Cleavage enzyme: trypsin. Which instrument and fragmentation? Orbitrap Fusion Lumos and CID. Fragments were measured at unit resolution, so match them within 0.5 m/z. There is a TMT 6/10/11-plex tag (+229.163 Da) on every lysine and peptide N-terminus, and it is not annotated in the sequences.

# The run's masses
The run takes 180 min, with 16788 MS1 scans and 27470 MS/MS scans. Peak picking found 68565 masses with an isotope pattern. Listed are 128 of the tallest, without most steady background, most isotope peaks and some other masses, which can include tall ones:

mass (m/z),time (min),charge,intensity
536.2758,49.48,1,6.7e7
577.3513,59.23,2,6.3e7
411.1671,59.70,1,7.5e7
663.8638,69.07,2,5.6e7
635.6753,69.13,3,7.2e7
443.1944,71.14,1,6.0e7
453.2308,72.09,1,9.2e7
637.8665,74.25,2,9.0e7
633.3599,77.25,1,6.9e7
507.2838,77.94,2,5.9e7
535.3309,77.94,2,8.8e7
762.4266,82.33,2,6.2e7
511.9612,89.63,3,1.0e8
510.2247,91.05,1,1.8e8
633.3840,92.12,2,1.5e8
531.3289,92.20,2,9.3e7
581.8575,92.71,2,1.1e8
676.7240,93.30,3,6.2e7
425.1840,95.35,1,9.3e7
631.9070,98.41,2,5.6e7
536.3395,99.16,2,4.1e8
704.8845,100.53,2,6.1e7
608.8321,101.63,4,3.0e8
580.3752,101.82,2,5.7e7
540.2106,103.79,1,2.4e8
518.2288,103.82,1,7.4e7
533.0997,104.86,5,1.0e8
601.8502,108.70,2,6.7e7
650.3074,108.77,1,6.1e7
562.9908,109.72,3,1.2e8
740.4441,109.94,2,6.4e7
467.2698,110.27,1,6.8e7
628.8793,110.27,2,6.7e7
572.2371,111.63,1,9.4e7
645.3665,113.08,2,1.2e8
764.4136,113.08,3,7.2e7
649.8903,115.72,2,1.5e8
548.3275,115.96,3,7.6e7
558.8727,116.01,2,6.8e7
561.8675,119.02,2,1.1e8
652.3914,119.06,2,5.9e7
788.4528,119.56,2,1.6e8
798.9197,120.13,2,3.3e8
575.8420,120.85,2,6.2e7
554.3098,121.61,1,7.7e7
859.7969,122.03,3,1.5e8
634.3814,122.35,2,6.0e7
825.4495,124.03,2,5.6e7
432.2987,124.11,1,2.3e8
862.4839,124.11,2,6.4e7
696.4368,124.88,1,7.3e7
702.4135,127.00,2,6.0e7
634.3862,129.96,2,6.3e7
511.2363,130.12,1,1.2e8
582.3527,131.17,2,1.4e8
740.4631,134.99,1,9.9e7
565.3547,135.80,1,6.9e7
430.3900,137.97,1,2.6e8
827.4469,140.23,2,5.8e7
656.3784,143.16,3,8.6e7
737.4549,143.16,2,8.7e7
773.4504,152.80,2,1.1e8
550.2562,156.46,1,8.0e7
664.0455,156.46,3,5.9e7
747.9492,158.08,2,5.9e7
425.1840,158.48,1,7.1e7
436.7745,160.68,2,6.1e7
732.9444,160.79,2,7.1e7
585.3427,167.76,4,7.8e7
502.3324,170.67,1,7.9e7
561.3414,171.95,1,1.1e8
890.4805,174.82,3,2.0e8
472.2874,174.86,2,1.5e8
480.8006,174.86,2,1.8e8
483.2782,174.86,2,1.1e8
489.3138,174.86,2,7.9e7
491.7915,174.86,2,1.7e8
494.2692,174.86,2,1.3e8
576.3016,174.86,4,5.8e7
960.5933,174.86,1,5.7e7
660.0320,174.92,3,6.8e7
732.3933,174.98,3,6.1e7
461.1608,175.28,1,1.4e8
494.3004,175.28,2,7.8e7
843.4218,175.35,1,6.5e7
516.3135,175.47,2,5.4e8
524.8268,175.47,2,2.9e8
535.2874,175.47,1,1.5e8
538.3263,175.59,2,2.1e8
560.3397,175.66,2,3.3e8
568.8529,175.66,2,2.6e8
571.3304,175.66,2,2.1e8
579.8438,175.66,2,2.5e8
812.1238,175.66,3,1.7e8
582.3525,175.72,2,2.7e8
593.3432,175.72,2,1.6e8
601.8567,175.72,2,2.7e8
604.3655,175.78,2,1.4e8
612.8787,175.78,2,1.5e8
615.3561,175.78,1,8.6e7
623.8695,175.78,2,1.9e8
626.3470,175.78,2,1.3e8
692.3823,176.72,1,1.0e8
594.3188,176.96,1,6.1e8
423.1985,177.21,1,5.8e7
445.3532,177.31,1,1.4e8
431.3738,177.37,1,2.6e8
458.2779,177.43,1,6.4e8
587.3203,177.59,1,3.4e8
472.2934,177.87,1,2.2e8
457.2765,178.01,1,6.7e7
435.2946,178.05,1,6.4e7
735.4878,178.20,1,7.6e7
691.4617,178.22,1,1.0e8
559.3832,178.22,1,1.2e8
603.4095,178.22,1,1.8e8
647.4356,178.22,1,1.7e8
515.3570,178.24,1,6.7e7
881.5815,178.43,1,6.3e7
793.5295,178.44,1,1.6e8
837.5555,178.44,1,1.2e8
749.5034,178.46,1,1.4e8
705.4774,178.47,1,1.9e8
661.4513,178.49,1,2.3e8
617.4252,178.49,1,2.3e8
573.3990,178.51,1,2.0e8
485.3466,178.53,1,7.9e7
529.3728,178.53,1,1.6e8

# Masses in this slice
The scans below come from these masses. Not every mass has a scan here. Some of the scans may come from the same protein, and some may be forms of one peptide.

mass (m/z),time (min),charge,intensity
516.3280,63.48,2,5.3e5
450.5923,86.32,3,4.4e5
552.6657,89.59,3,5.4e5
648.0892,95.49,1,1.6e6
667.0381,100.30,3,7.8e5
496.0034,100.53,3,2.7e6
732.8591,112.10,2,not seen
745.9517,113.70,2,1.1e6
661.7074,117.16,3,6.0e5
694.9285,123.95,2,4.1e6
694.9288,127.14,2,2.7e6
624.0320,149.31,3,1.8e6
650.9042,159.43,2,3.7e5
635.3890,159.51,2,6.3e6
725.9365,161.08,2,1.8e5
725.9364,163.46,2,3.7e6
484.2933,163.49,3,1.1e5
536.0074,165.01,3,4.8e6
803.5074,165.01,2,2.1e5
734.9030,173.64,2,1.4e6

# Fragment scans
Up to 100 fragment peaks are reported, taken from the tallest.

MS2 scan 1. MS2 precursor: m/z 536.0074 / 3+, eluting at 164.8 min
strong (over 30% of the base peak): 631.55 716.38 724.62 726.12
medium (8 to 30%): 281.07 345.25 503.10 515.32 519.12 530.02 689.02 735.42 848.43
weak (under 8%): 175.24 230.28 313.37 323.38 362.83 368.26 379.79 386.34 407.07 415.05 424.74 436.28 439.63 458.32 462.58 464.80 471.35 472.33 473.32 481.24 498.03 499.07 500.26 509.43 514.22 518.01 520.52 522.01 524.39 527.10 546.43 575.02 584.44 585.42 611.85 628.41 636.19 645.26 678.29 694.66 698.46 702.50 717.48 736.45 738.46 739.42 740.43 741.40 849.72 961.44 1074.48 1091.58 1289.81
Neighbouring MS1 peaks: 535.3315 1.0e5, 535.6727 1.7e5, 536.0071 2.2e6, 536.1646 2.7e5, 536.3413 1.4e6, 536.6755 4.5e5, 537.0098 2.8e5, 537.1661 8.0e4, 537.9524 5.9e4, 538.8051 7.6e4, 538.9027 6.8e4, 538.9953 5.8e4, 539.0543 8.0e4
Proposed sequence: DLGYGLLLKR [confident, 99%]
Peak annotations: 175.24 [y1] | 379.79 [y4^2+] | 464.80 [y6^2+] | 575.02 [y8^2+] | 631.55 [y9^2+] | 345.25 [b1] | 458.32 [b2] | 515.32 [b3] | 735.42 [b5] | 368.26 [b5^2+] | 848.43 [b6] | 961.44 [b7] | 716.38 [b9^2+] | 628.41 [y3-NH3] | 472.33 [b7-H2O^2+] | 530.02 [precursor-H2O^3+] | 736.45 [b5 iso1]

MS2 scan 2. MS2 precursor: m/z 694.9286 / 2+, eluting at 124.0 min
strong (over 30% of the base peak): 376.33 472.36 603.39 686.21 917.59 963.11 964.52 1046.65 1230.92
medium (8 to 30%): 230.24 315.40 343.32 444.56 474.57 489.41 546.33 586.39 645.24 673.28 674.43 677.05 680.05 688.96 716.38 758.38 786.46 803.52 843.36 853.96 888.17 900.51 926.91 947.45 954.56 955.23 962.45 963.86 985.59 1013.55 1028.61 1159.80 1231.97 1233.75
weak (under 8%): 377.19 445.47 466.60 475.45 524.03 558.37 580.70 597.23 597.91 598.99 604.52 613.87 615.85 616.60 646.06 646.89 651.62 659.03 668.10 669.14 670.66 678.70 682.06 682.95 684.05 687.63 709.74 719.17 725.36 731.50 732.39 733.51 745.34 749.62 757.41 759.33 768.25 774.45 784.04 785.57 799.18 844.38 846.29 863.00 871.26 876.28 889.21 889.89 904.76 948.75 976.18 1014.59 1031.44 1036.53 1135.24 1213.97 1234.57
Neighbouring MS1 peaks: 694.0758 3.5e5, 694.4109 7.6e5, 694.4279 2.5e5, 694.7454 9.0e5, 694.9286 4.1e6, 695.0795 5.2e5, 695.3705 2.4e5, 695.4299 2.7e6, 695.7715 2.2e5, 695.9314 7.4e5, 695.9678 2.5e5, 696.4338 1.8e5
Proposed sequence: LENSLGGIK [confident, 99%]
Peak annotations: 376.33 [y1] | 489.41 [y2] | 546.33 [y3] | 603.39 [y4] | 716.38 [y5] | 803.52 [y6] | 917.59 [y7] | 1046.65 [y8] | 343.32 [b1] | 472.36 [b2] | 586.39 [b3] | 673.28 [b4] | 786.46 [b5] | 843.36 [b6] | 900.51 [b7] | 1013.55 [b8] | 785.57 [y6-H2O] | 1028.61 [y8-H2O] | 315.40 [a1] | 558.37 [a3] | 985.59 [a8] | 686.21 [precursor-H2O^2+] | 377.19 [y1 iso1] | 604.52 [y4 iso1] | 674.43 [b4 iso1] | 844.38 [b6 iso1] | 1014.59 [b8 iso1]

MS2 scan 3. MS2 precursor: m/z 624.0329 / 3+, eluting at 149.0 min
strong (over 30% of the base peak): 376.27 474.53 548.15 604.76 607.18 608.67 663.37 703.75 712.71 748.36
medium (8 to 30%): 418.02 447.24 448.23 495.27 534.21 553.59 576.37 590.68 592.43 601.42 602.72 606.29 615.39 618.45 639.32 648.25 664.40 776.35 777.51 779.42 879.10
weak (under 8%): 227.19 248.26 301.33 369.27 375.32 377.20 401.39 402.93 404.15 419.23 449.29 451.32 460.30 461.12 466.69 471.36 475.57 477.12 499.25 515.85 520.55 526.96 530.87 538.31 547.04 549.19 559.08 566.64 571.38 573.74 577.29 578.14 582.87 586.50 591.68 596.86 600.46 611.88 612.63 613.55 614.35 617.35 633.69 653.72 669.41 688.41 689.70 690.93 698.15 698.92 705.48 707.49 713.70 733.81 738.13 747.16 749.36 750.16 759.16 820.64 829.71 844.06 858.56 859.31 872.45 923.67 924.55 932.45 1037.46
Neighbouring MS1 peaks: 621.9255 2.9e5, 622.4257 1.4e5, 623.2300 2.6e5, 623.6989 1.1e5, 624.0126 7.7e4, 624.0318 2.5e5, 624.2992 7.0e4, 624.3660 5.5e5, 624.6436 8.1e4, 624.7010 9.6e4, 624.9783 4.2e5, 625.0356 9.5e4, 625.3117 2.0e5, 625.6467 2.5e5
Proposed sequence: AVAHPELFLSEAK [confident, 99%]
Peak annotations: 376.27 [y1] | 447.24 [y2] | 576.37 [y3] | 663.37 [y4] | 471.36 [b3] | 705.48 [b5] | 418.02 [b6^2+] | 474.53 [b7^2+] | 548.15 [b8^2+] | 604.76 [b9^2+] | 648.25 [b10^2+] | 712.71 [b11^2+] | 748.36 [b12^2+] | 639.32 [b10-H2O^2+ or b10-NH3^2+] | 776.35 [y5 or y12-H2O^2+] | 377.20 [y1 iso1] | 448.23 [y2 iso1] | 577.29 [y3 iso1] | 664.40 [y4 iso1]

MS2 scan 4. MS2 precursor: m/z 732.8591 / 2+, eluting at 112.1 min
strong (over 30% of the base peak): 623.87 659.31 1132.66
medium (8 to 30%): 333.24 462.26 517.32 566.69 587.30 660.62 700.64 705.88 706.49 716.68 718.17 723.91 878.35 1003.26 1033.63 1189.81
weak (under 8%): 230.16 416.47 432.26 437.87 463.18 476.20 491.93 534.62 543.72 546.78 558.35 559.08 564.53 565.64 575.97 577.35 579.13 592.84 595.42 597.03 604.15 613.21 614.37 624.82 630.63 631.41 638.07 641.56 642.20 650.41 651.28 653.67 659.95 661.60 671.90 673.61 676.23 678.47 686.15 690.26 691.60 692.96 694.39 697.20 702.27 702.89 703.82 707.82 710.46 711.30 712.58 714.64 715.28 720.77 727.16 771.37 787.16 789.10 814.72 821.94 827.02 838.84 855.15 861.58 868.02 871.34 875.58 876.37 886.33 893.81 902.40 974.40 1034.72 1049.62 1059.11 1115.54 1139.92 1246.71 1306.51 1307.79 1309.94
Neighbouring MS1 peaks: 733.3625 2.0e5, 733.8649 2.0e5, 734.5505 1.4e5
Proposed sequence: EGQNLDFVGGAE [leaning, 80%] / anything else [doubtful, 20%]
Peak annotations: 333.24 [y4] | 432.26 [y5] | 694.39 [y7] | 1049.62 [y10] | 771.37 [b5] | 1033.63 [b7] | 1132.66 [b8] | 1189.81 [b9] | 1246.71 [b10] | 1115.54 [b8-NH3] | 723.91 [precursor-H2O^2+] | 1034.72 [b7 iso1]

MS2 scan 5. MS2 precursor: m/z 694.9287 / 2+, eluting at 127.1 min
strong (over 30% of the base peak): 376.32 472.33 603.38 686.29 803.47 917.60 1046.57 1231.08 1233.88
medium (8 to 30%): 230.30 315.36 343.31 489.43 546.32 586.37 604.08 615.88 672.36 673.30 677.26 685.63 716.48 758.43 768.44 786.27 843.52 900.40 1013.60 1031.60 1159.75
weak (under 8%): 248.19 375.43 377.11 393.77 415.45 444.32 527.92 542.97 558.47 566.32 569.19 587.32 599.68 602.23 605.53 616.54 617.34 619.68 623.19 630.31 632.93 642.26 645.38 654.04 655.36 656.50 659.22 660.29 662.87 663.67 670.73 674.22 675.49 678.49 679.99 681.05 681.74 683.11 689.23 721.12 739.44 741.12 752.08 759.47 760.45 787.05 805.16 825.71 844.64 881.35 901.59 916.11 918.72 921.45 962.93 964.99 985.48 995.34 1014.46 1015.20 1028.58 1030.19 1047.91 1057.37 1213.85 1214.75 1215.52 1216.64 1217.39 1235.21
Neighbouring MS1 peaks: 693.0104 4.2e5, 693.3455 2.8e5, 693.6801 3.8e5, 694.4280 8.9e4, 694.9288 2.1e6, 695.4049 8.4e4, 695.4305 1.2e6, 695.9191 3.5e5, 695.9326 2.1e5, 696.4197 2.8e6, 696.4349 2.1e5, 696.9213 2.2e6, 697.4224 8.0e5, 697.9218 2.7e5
Same precursor as scan 2, but 3 min later. The peaks in common include that scan's y1, y2, y3, y4, y5, y6, y7 and y8.
Proposed sequence: LENSLGGIK [confident, 99%]
Peak annotations: 376.32 [y1] | 489.43 [y2] | 546.32 [y3] | 603.38 [y4] | 716.48 [y5] | 803.47 [y6] | 917.60 [y7] | 1046.57 [y8] | 343.31 [b1] | 472.33 [b2] | 586.37 [b3] | 673.30 [b4] | 843.52 [b6] | 900.40 [b7] | 1013.60 [b8] | 1028.58 [y8-H2O] | 655.36 [b4-H2O] | 768.44 [b5-H2O] | 315.36 [a1] | 444.32 [a2] | 645.38 [a4] | 758.43 [a5] | 686.29 [precursor-H2O^2+] | 587.32 [b3 iso1] | 656.50 [b4-H2O iso1] | 674.22 [b4 iso1] | 844.64 [b6 iso1] | 901.59 [b7 iso1] | 918.72 [y7 iso1] | 1014.46 [b8 iso1]

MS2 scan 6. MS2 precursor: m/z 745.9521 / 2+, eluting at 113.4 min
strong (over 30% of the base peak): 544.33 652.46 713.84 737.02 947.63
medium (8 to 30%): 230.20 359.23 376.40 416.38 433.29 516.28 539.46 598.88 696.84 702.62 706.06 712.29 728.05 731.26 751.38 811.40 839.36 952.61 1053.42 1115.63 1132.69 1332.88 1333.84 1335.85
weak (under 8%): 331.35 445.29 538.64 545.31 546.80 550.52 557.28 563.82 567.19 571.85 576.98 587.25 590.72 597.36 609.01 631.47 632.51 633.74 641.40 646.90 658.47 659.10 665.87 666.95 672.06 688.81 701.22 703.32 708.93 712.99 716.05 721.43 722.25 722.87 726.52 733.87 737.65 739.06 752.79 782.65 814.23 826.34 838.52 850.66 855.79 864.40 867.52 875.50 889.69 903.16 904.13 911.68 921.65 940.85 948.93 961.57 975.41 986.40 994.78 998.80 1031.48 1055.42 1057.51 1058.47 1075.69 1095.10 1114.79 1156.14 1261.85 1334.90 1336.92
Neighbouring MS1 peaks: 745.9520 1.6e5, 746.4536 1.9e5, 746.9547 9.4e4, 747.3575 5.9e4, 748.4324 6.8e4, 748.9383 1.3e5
Proposed sequence: EGQPVVLYK [confident, 99%]
Peak annotations: 539.46 [y2] | 652.46 [y3] | 751.38 [y4] | 850.66 [y5] | 947.63 [y6] | 1075.69 [y7] | 1132.69 [y8] | 359.23 [b1] | 416.38 [b2] | 544.33 [b3] | 641.40 [b4] | 839.36 [b6] | 952.61 [b7] | 1115.63 [b8] | 516.28 [a3] | 376.40 [y1 or y4^2+] | 737.02 [precursor-H2O^2+] | 545.31 [b3 iso1]

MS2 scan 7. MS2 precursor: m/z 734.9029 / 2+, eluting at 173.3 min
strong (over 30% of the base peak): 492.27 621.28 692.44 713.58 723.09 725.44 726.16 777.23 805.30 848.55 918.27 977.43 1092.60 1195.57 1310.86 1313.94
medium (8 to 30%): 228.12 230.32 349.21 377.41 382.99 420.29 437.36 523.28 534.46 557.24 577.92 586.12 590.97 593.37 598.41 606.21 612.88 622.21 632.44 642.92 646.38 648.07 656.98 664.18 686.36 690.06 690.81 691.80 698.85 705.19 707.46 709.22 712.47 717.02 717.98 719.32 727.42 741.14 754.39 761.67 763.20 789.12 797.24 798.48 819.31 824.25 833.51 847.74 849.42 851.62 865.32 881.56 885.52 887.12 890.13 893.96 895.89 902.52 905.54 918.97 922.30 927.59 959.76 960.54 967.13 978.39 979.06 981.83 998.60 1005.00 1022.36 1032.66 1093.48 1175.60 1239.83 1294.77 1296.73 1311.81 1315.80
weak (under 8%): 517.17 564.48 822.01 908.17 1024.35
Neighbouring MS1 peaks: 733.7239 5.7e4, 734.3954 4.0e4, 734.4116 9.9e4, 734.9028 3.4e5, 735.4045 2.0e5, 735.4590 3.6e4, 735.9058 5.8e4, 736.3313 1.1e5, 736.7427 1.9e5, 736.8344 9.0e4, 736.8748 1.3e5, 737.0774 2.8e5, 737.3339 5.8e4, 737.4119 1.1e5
Proposed sequence: FDEAIINYVR [confident, 99%]
Peak annotations: 437.36 [y3] | 777.23 [y6] | 848.55 [y7] | 977.43 [y8] | 1092.60 [y9] | 377.41 [b1] | 492.27 [b2] | 621.28 [b3] | 692.44 [b4] | 805.30 [b5] | 918.27 [b6] | 1032.66 [b7] | 1195.57 [b8] | 1294.77 [b9] | 349.21 [a1] | 593.37 [a3] | 664.18 [y5 or a4] | 726.16 [precursor-H2O^2+] | 622.21 [b3 iso1] | 849.42 [y7 iso1] | 978.39 [y8 iso1] | 1093.48 [y9 iso1]

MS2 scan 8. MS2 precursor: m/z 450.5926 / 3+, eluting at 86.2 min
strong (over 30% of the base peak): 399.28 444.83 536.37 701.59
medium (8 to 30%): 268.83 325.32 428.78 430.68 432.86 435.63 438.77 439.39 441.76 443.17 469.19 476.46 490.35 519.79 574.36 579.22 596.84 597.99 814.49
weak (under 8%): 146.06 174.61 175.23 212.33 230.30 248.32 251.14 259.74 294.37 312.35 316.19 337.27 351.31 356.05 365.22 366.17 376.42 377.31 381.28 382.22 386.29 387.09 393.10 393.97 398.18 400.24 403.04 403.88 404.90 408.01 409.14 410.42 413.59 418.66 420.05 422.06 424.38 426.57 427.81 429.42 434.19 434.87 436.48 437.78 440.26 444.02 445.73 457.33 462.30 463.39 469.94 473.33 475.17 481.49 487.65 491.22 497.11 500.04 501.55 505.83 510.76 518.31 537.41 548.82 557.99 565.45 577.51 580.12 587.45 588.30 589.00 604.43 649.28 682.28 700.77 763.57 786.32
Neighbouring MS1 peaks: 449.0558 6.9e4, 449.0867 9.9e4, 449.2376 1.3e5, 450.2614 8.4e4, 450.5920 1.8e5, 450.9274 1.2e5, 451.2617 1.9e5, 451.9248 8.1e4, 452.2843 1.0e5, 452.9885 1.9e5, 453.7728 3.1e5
Proposed sequence: FLPNLHSHR [confident, 99%]
Peak annotations: 175.23 [y1] | 312.35 [y2] | 399.28 [y3] | 536.37 [y4] | 268.83 [y4^2+] | 430.68 [y7^2+] | 490.35 [b2] | 587.45 [b3] | 701.59 [b4] | 814.49 [b5] | 476.46 [b6^2+] | 519.79 [b7^2+] | 325.32 [y5^2+ or y8^3+] | 444.83 [precursor-H2O^3+] | 400.24 [y3 iso1] | 491.22 [b2 iso1] | 537.41 [y4 iso1]

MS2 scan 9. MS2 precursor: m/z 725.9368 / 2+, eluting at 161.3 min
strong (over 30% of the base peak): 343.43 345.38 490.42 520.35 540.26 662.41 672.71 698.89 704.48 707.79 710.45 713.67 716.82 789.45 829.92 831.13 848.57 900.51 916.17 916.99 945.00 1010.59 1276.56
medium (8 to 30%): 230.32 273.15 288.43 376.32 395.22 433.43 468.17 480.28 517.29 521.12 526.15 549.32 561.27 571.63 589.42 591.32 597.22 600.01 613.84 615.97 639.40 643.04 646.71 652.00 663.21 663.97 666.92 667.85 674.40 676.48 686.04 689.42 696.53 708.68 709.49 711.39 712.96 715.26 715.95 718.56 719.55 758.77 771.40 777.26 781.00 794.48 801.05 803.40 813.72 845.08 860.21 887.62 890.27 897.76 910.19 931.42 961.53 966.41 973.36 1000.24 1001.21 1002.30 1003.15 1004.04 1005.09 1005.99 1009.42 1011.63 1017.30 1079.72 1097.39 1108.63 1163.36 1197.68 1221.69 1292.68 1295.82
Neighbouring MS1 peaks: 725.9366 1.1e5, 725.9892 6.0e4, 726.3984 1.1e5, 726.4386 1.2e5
Proposed sequence: LFALDAASGK [confident, 99%]
Peak annotations: 376.32 [y1] | 433.43 [y2] | 520.35 [y3] | 591.32 [y4] | 662.41 [y5] | 777.26 [y6] | 961.53 [y8] | 1108.63 [y9] | 343.43 [b1] | 490.42 [b2] | 561.27 [b3] | 674.40 [b4] | 789.45 [b5] | 931.42 [b7] | 771.40 [b5-H2O] | 716.82 [precursor-H2O^2+]

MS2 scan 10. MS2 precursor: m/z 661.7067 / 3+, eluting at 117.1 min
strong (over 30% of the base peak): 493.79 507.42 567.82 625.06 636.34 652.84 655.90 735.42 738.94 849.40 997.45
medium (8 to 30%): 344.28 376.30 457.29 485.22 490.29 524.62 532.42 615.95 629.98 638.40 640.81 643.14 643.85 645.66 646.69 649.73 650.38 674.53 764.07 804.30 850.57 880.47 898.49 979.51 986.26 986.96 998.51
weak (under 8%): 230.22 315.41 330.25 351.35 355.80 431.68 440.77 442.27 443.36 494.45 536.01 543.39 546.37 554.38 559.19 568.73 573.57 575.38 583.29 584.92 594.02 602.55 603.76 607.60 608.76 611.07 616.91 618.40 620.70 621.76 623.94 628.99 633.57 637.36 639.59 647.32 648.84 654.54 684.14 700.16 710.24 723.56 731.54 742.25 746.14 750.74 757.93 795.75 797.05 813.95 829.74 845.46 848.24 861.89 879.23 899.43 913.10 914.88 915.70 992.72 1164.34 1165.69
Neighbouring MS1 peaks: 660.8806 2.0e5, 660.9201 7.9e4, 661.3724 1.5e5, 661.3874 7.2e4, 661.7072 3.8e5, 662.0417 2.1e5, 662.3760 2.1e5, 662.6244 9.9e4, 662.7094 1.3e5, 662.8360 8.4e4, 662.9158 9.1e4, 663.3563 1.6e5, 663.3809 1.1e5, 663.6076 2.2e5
Proposed sequence: NIPVGSTVHNVEMK [confident, 99%]
Peak annotations: 376.30 [y1] | 507.42 [y2] | 636.34 [y3] | 735.42 [y4] | 849.40 [y5] | 493.79 [y6^2+] | 543.39 [y7^2+] | 764.07 [y12^2+] | 344.28 [b1] | 457.29 [b2] | 554.38 [b3] | 898.49 [b7] | 997.45 [b8] | 567.82 [b9^2+] | 625.06 [b10^2+] | 674.53 [b11^2+] | 738.94 [b12^2+] | 804.30 [b13^2+] | 880.47 [b7-H2O] | 615.95 [b10-H2O^2+] | 490.29 [y2-NH3 or b8-H2O^2+] | 655.90 [precursor-H2O^3+] | 850.57 [y5 iso1] | 899.43 [b7 iso1] | 998.51 [b8 iso1]

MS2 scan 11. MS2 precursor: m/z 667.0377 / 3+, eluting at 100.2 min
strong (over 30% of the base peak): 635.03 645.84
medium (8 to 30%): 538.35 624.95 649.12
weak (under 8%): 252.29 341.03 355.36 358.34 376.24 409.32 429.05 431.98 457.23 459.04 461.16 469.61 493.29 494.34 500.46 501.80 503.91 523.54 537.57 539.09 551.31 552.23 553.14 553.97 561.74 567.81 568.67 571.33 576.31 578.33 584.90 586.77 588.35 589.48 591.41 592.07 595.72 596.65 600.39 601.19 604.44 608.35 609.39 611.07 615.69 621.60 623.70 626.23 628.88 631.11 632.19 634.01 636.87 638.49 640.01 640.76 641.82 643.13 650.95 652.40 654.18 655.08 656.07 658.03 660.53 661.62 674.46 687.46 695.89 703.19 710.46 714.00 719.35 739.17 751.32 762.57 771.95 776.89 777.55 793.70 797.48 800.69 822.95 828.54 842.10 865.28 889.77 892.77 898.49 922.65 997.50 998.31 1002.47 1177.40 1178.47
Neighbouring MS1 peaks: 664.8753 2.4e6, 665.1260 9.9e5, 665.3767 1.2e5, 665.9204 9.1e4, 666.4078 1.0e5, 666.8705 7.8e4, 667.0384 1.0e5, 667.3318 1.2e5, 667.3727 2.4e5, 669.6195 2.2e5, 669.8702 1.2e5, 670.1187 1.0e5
Against scan 10, the neutral mass is about 15.99 Da heavier. Shared peaks include that scan's b2, b8, b9^2+ and b10^2+. Shifted by that mass, divided by the ion's charge: that scan's y3 to 652.40, y4 to 751.32, y12^2+ to 771.95.
Proposed sequence: NIPVGSTVHNVEM[+15.9949]K [confident, 99%]
Peak annotations: 652.40 [y3] | 751.32 [y4] | 1002.47 [y6] | 645.84 [y9^2+] | 771.95 [y12^2+] | 457.23 [b2] | 997.50 [b8] | 567.81 [b9^2+] | 624.95 [b10^2+] | 998.31 [b8 iso1]

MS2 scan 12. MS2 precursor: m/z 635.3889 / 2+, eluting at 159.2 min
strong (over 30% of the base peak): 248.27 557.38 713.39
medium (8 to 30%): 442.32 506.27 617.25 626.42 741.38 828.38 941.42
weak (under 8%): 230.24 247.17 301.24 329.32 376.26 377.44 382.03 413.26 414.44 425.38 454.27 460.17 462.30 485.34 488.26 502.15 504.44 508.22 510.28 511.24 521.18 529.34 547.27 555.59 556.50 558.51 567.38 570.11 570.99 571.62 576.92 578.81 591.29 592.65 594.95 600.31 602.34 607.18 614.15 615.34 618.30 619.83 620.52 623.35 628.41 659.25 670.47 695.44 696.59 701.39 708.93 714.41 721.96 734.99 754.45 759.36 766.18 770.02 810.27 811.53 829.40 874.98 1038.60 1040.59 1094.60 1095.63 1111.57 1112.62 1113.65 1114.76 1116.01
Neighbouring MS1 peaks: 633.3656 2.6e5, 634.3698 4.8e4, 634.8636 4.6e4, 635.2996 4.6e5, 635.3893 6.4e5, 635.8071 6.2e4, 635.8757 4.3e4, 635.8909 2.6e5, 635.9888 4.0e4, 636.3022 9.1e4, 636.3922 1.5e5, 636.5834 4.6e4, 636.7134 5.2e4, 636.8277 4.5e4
Proposed sequence: VLDLASPIGR [confident, 99%]
Peak annotations: 600.31 [y6] | 713.39 [y7] | 941.42 [y9] | 329.32 [b1] | 557.38 [b3] | 670.47 [b4] | 741.38 [b5] | 1038.60 [b8] | 1095.63 [b9] | 301.24 [a1] | 442.32 [b2 or y4] | 828.38 [y8 or b6] | 626.42 [precursor-H2O^2+] | 558.51 [b3 iso1] | 714.41 [y7 iso1]

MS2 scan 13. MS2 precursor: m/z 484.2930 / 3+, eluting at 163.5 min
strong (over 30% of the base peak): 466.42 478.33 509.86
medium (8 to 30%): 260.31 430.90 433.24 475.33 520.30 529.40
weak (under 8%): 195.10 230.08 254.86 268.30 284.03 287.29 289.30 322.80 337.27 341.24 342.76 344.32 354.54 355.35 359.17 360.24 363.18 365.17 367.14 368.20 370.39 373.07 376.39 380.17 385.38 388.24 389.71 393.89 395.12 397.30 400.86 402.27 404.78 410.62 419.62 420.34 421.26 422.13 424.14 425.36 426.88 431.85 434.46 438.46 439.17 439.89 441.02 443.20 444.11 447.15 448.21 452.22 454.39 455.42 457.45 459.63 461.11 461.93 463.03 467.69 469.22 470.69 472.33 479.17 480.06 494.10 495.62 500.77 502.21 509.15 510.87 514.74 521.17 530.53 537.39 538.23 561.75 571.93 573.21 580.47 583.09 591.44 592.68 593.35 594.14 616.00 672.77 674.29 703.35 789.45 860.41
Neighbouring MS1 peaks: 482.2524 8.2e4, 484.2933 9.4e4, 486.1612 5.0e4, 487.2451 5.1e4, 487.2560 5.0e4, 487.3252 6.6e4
The same neutral mass as scan 9, at another charge, but 2 min later. The peaks in common include scan 9's b5, y1, y2 and y3.
Proposed sequence: LFALDAASGK [confident, 99%]
Peak annotations: 376.39 [y1] | 433.24 [y2] | 520.30 [y3] | 789.45 [b5] | 860.41 [b6] | 430.90 [b6^2+] | 466.42 [b7^2+] | 509.86 [b8^2+] | 538.23 [b9^2+] | 529.40 [b9-H2O^2+] | 478.33 [precursor-H2O^3+] | 521.17 [y3 iso1]

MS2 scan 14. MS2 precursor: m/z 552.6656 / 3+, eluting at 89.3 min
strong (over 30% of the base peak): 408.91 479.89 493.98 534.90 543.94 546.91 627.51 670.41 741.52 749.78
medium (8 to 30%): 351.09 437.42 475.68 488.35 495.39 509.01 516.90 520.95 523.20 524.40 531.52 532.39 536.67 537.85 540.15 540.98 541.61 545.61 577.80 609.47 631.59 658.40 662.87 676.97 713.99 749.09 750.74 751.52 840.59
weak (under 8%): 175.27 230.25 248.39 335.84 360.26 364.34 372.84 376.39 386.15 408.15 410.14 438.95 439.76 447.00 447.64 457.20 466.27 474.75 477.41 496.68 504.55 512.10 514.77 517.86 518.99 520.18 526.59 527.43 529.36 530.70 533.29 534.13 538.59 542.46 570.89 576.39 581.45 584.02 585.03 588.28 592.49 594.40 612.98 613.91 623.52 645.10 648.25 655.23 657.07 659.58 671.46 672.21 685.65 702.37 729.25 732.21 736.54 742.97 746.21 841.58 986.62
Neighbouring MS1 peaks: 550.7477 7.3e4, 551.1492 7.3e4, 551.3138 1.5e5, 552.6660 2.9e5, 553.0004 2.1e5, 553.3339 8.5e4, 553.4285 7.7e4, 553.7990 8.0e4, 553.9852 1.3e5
Proposed sequence: NKDGIPAVVER [confident, 99%]
Peak annotations: 670.41 [y6] | 840.59 [y8] | 351.09 [b2^2+] | 408.91 [b3^2+] | 437.42 [b4^2+] | 986.62 [b5] | 493.98 [b5^2+] | 577.80 [b7^2+] | 627.51 [b8^2+] | 676.97 [b9^2+] | 741.52 [b10^2+] | 546.91 [precursor-H2O^3+] | 671.46 [y6 iso1] | 841.58 [y8 iso1]

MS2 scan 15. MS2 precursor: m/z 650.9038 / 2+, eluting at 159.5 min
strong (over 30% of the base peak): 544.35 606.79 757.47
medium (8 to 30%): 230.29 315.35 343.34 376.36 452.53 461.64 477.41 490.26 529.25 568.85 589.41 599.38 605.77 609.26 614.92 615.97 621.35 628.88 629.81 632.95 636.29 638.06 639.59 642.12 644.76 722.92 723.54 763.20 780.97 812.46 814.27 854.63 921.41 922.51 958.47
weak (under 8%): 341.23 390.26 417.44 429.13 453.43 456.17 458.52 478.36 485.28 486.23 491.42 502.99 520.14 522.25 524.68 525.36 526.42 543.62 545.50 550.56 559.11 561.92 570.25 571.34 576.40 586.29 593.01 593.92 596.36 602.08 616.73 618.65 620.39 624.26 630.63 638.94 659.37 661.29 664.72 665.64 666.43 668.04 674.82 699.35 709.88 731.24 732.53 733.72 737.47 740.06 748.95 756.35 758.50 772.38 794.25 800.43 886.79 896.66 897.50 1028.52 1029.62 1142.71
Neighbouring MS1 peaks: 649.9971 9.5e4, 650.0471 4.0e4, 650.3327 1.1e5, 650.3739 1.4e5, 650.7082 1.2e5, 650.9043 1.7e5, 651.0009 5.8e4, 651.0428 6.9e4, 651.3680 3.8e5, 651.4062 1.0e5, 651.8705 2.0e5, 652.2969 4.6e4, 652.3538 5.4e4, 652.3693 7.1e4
Proposed sequence: IWLDPAK [confident, 98%]
Peak annotations: 376.36 [y1] | 544.35 [y3] | 659.37 [y4] | 772.38 [y5] | 958.47 [y6] | 343.34 [b1] | 529.25 [b2] | 757.47 [b4] | 854.63 [b5] | 526.42 [y3-H2O] | 315.35 [a1] | 642.12 [precursor-H2O^2+] | 545.50 [y3 iso1] | 758.50 [b4 iso1]

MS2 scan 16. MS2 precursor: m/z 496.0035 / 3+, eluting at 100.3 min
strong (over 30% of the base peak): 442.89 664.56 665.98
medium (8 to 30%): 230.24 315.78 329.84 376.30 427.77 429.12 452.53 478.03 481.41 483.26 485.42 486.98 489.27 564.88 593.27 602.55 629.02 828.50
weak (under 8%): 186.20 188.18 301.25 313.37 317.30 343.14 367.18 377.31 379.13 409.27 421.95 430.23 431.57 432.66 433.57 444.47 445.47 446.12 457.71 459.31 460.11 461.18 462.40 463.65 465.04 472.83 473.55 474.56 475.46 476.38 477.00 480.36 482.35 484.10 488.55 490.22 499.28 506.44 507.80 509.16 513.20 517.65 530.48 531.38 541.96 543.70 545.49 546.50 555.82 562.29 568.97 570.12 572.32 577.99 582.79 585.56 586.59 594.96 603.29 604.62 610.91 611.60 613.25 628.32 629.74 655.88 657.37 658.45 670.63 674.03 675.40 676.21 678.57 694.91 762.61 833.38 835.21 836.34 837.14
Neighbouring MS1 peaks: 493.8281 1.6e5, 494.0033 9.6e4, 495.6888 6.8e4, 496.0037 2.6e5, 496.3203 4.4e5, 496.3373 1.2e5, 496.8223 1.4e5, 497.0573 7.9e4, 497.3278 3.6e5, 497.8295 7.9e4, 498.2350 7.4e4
Proposed sequence: AKPEIIK [fairly confident, 85%] / anything else [doubtful, 15%]
Peak annotations: 376.30 [y1] | 489.27 [y2] | 602.55 [y3] | 828.50 [y5] | 593.27 [y6^2+] | 301.25 [b1] | 658.45 [b2] | 329.84 [b2^2+] | 442.89 [b4^2+] | 377.31 [y1 iso1] | 490.22 [y2 iso1]

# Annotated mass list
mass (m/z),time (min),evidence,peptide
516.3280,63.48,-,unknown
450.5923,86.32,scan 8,FLPNLHSHR
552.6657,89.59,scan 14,NKDGIPAVVER
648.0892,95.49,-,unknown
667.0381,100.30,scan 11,NIPVGSTVHNVEM[+15.9949]K
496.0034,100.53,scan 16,AKPEIIK
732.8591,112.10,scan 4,EGQNLDFVGGAE (uncertain)
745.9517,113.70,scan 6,EGQPVVLYK
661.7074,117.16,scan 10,NIPVGSTVHNVEMK
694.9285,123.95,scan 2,LENSLGGIK
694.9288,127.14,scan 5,LENSLGGIK
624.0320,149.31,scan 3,AVAHPELFLSEAK
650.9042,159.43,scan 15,IWLDPAK
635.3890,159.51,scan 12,VLDLASPIGR
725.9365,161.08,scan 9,LFALDAASGK
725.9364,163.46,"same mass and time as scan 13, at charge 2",LFALDAASGK
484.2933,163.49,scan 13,LFALDAASGK
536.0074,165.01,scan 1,DLGYGLLLKR
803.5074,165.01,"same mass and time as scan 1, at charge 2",DLGYGLLLKR
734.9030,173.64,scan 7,FDEAIINYVR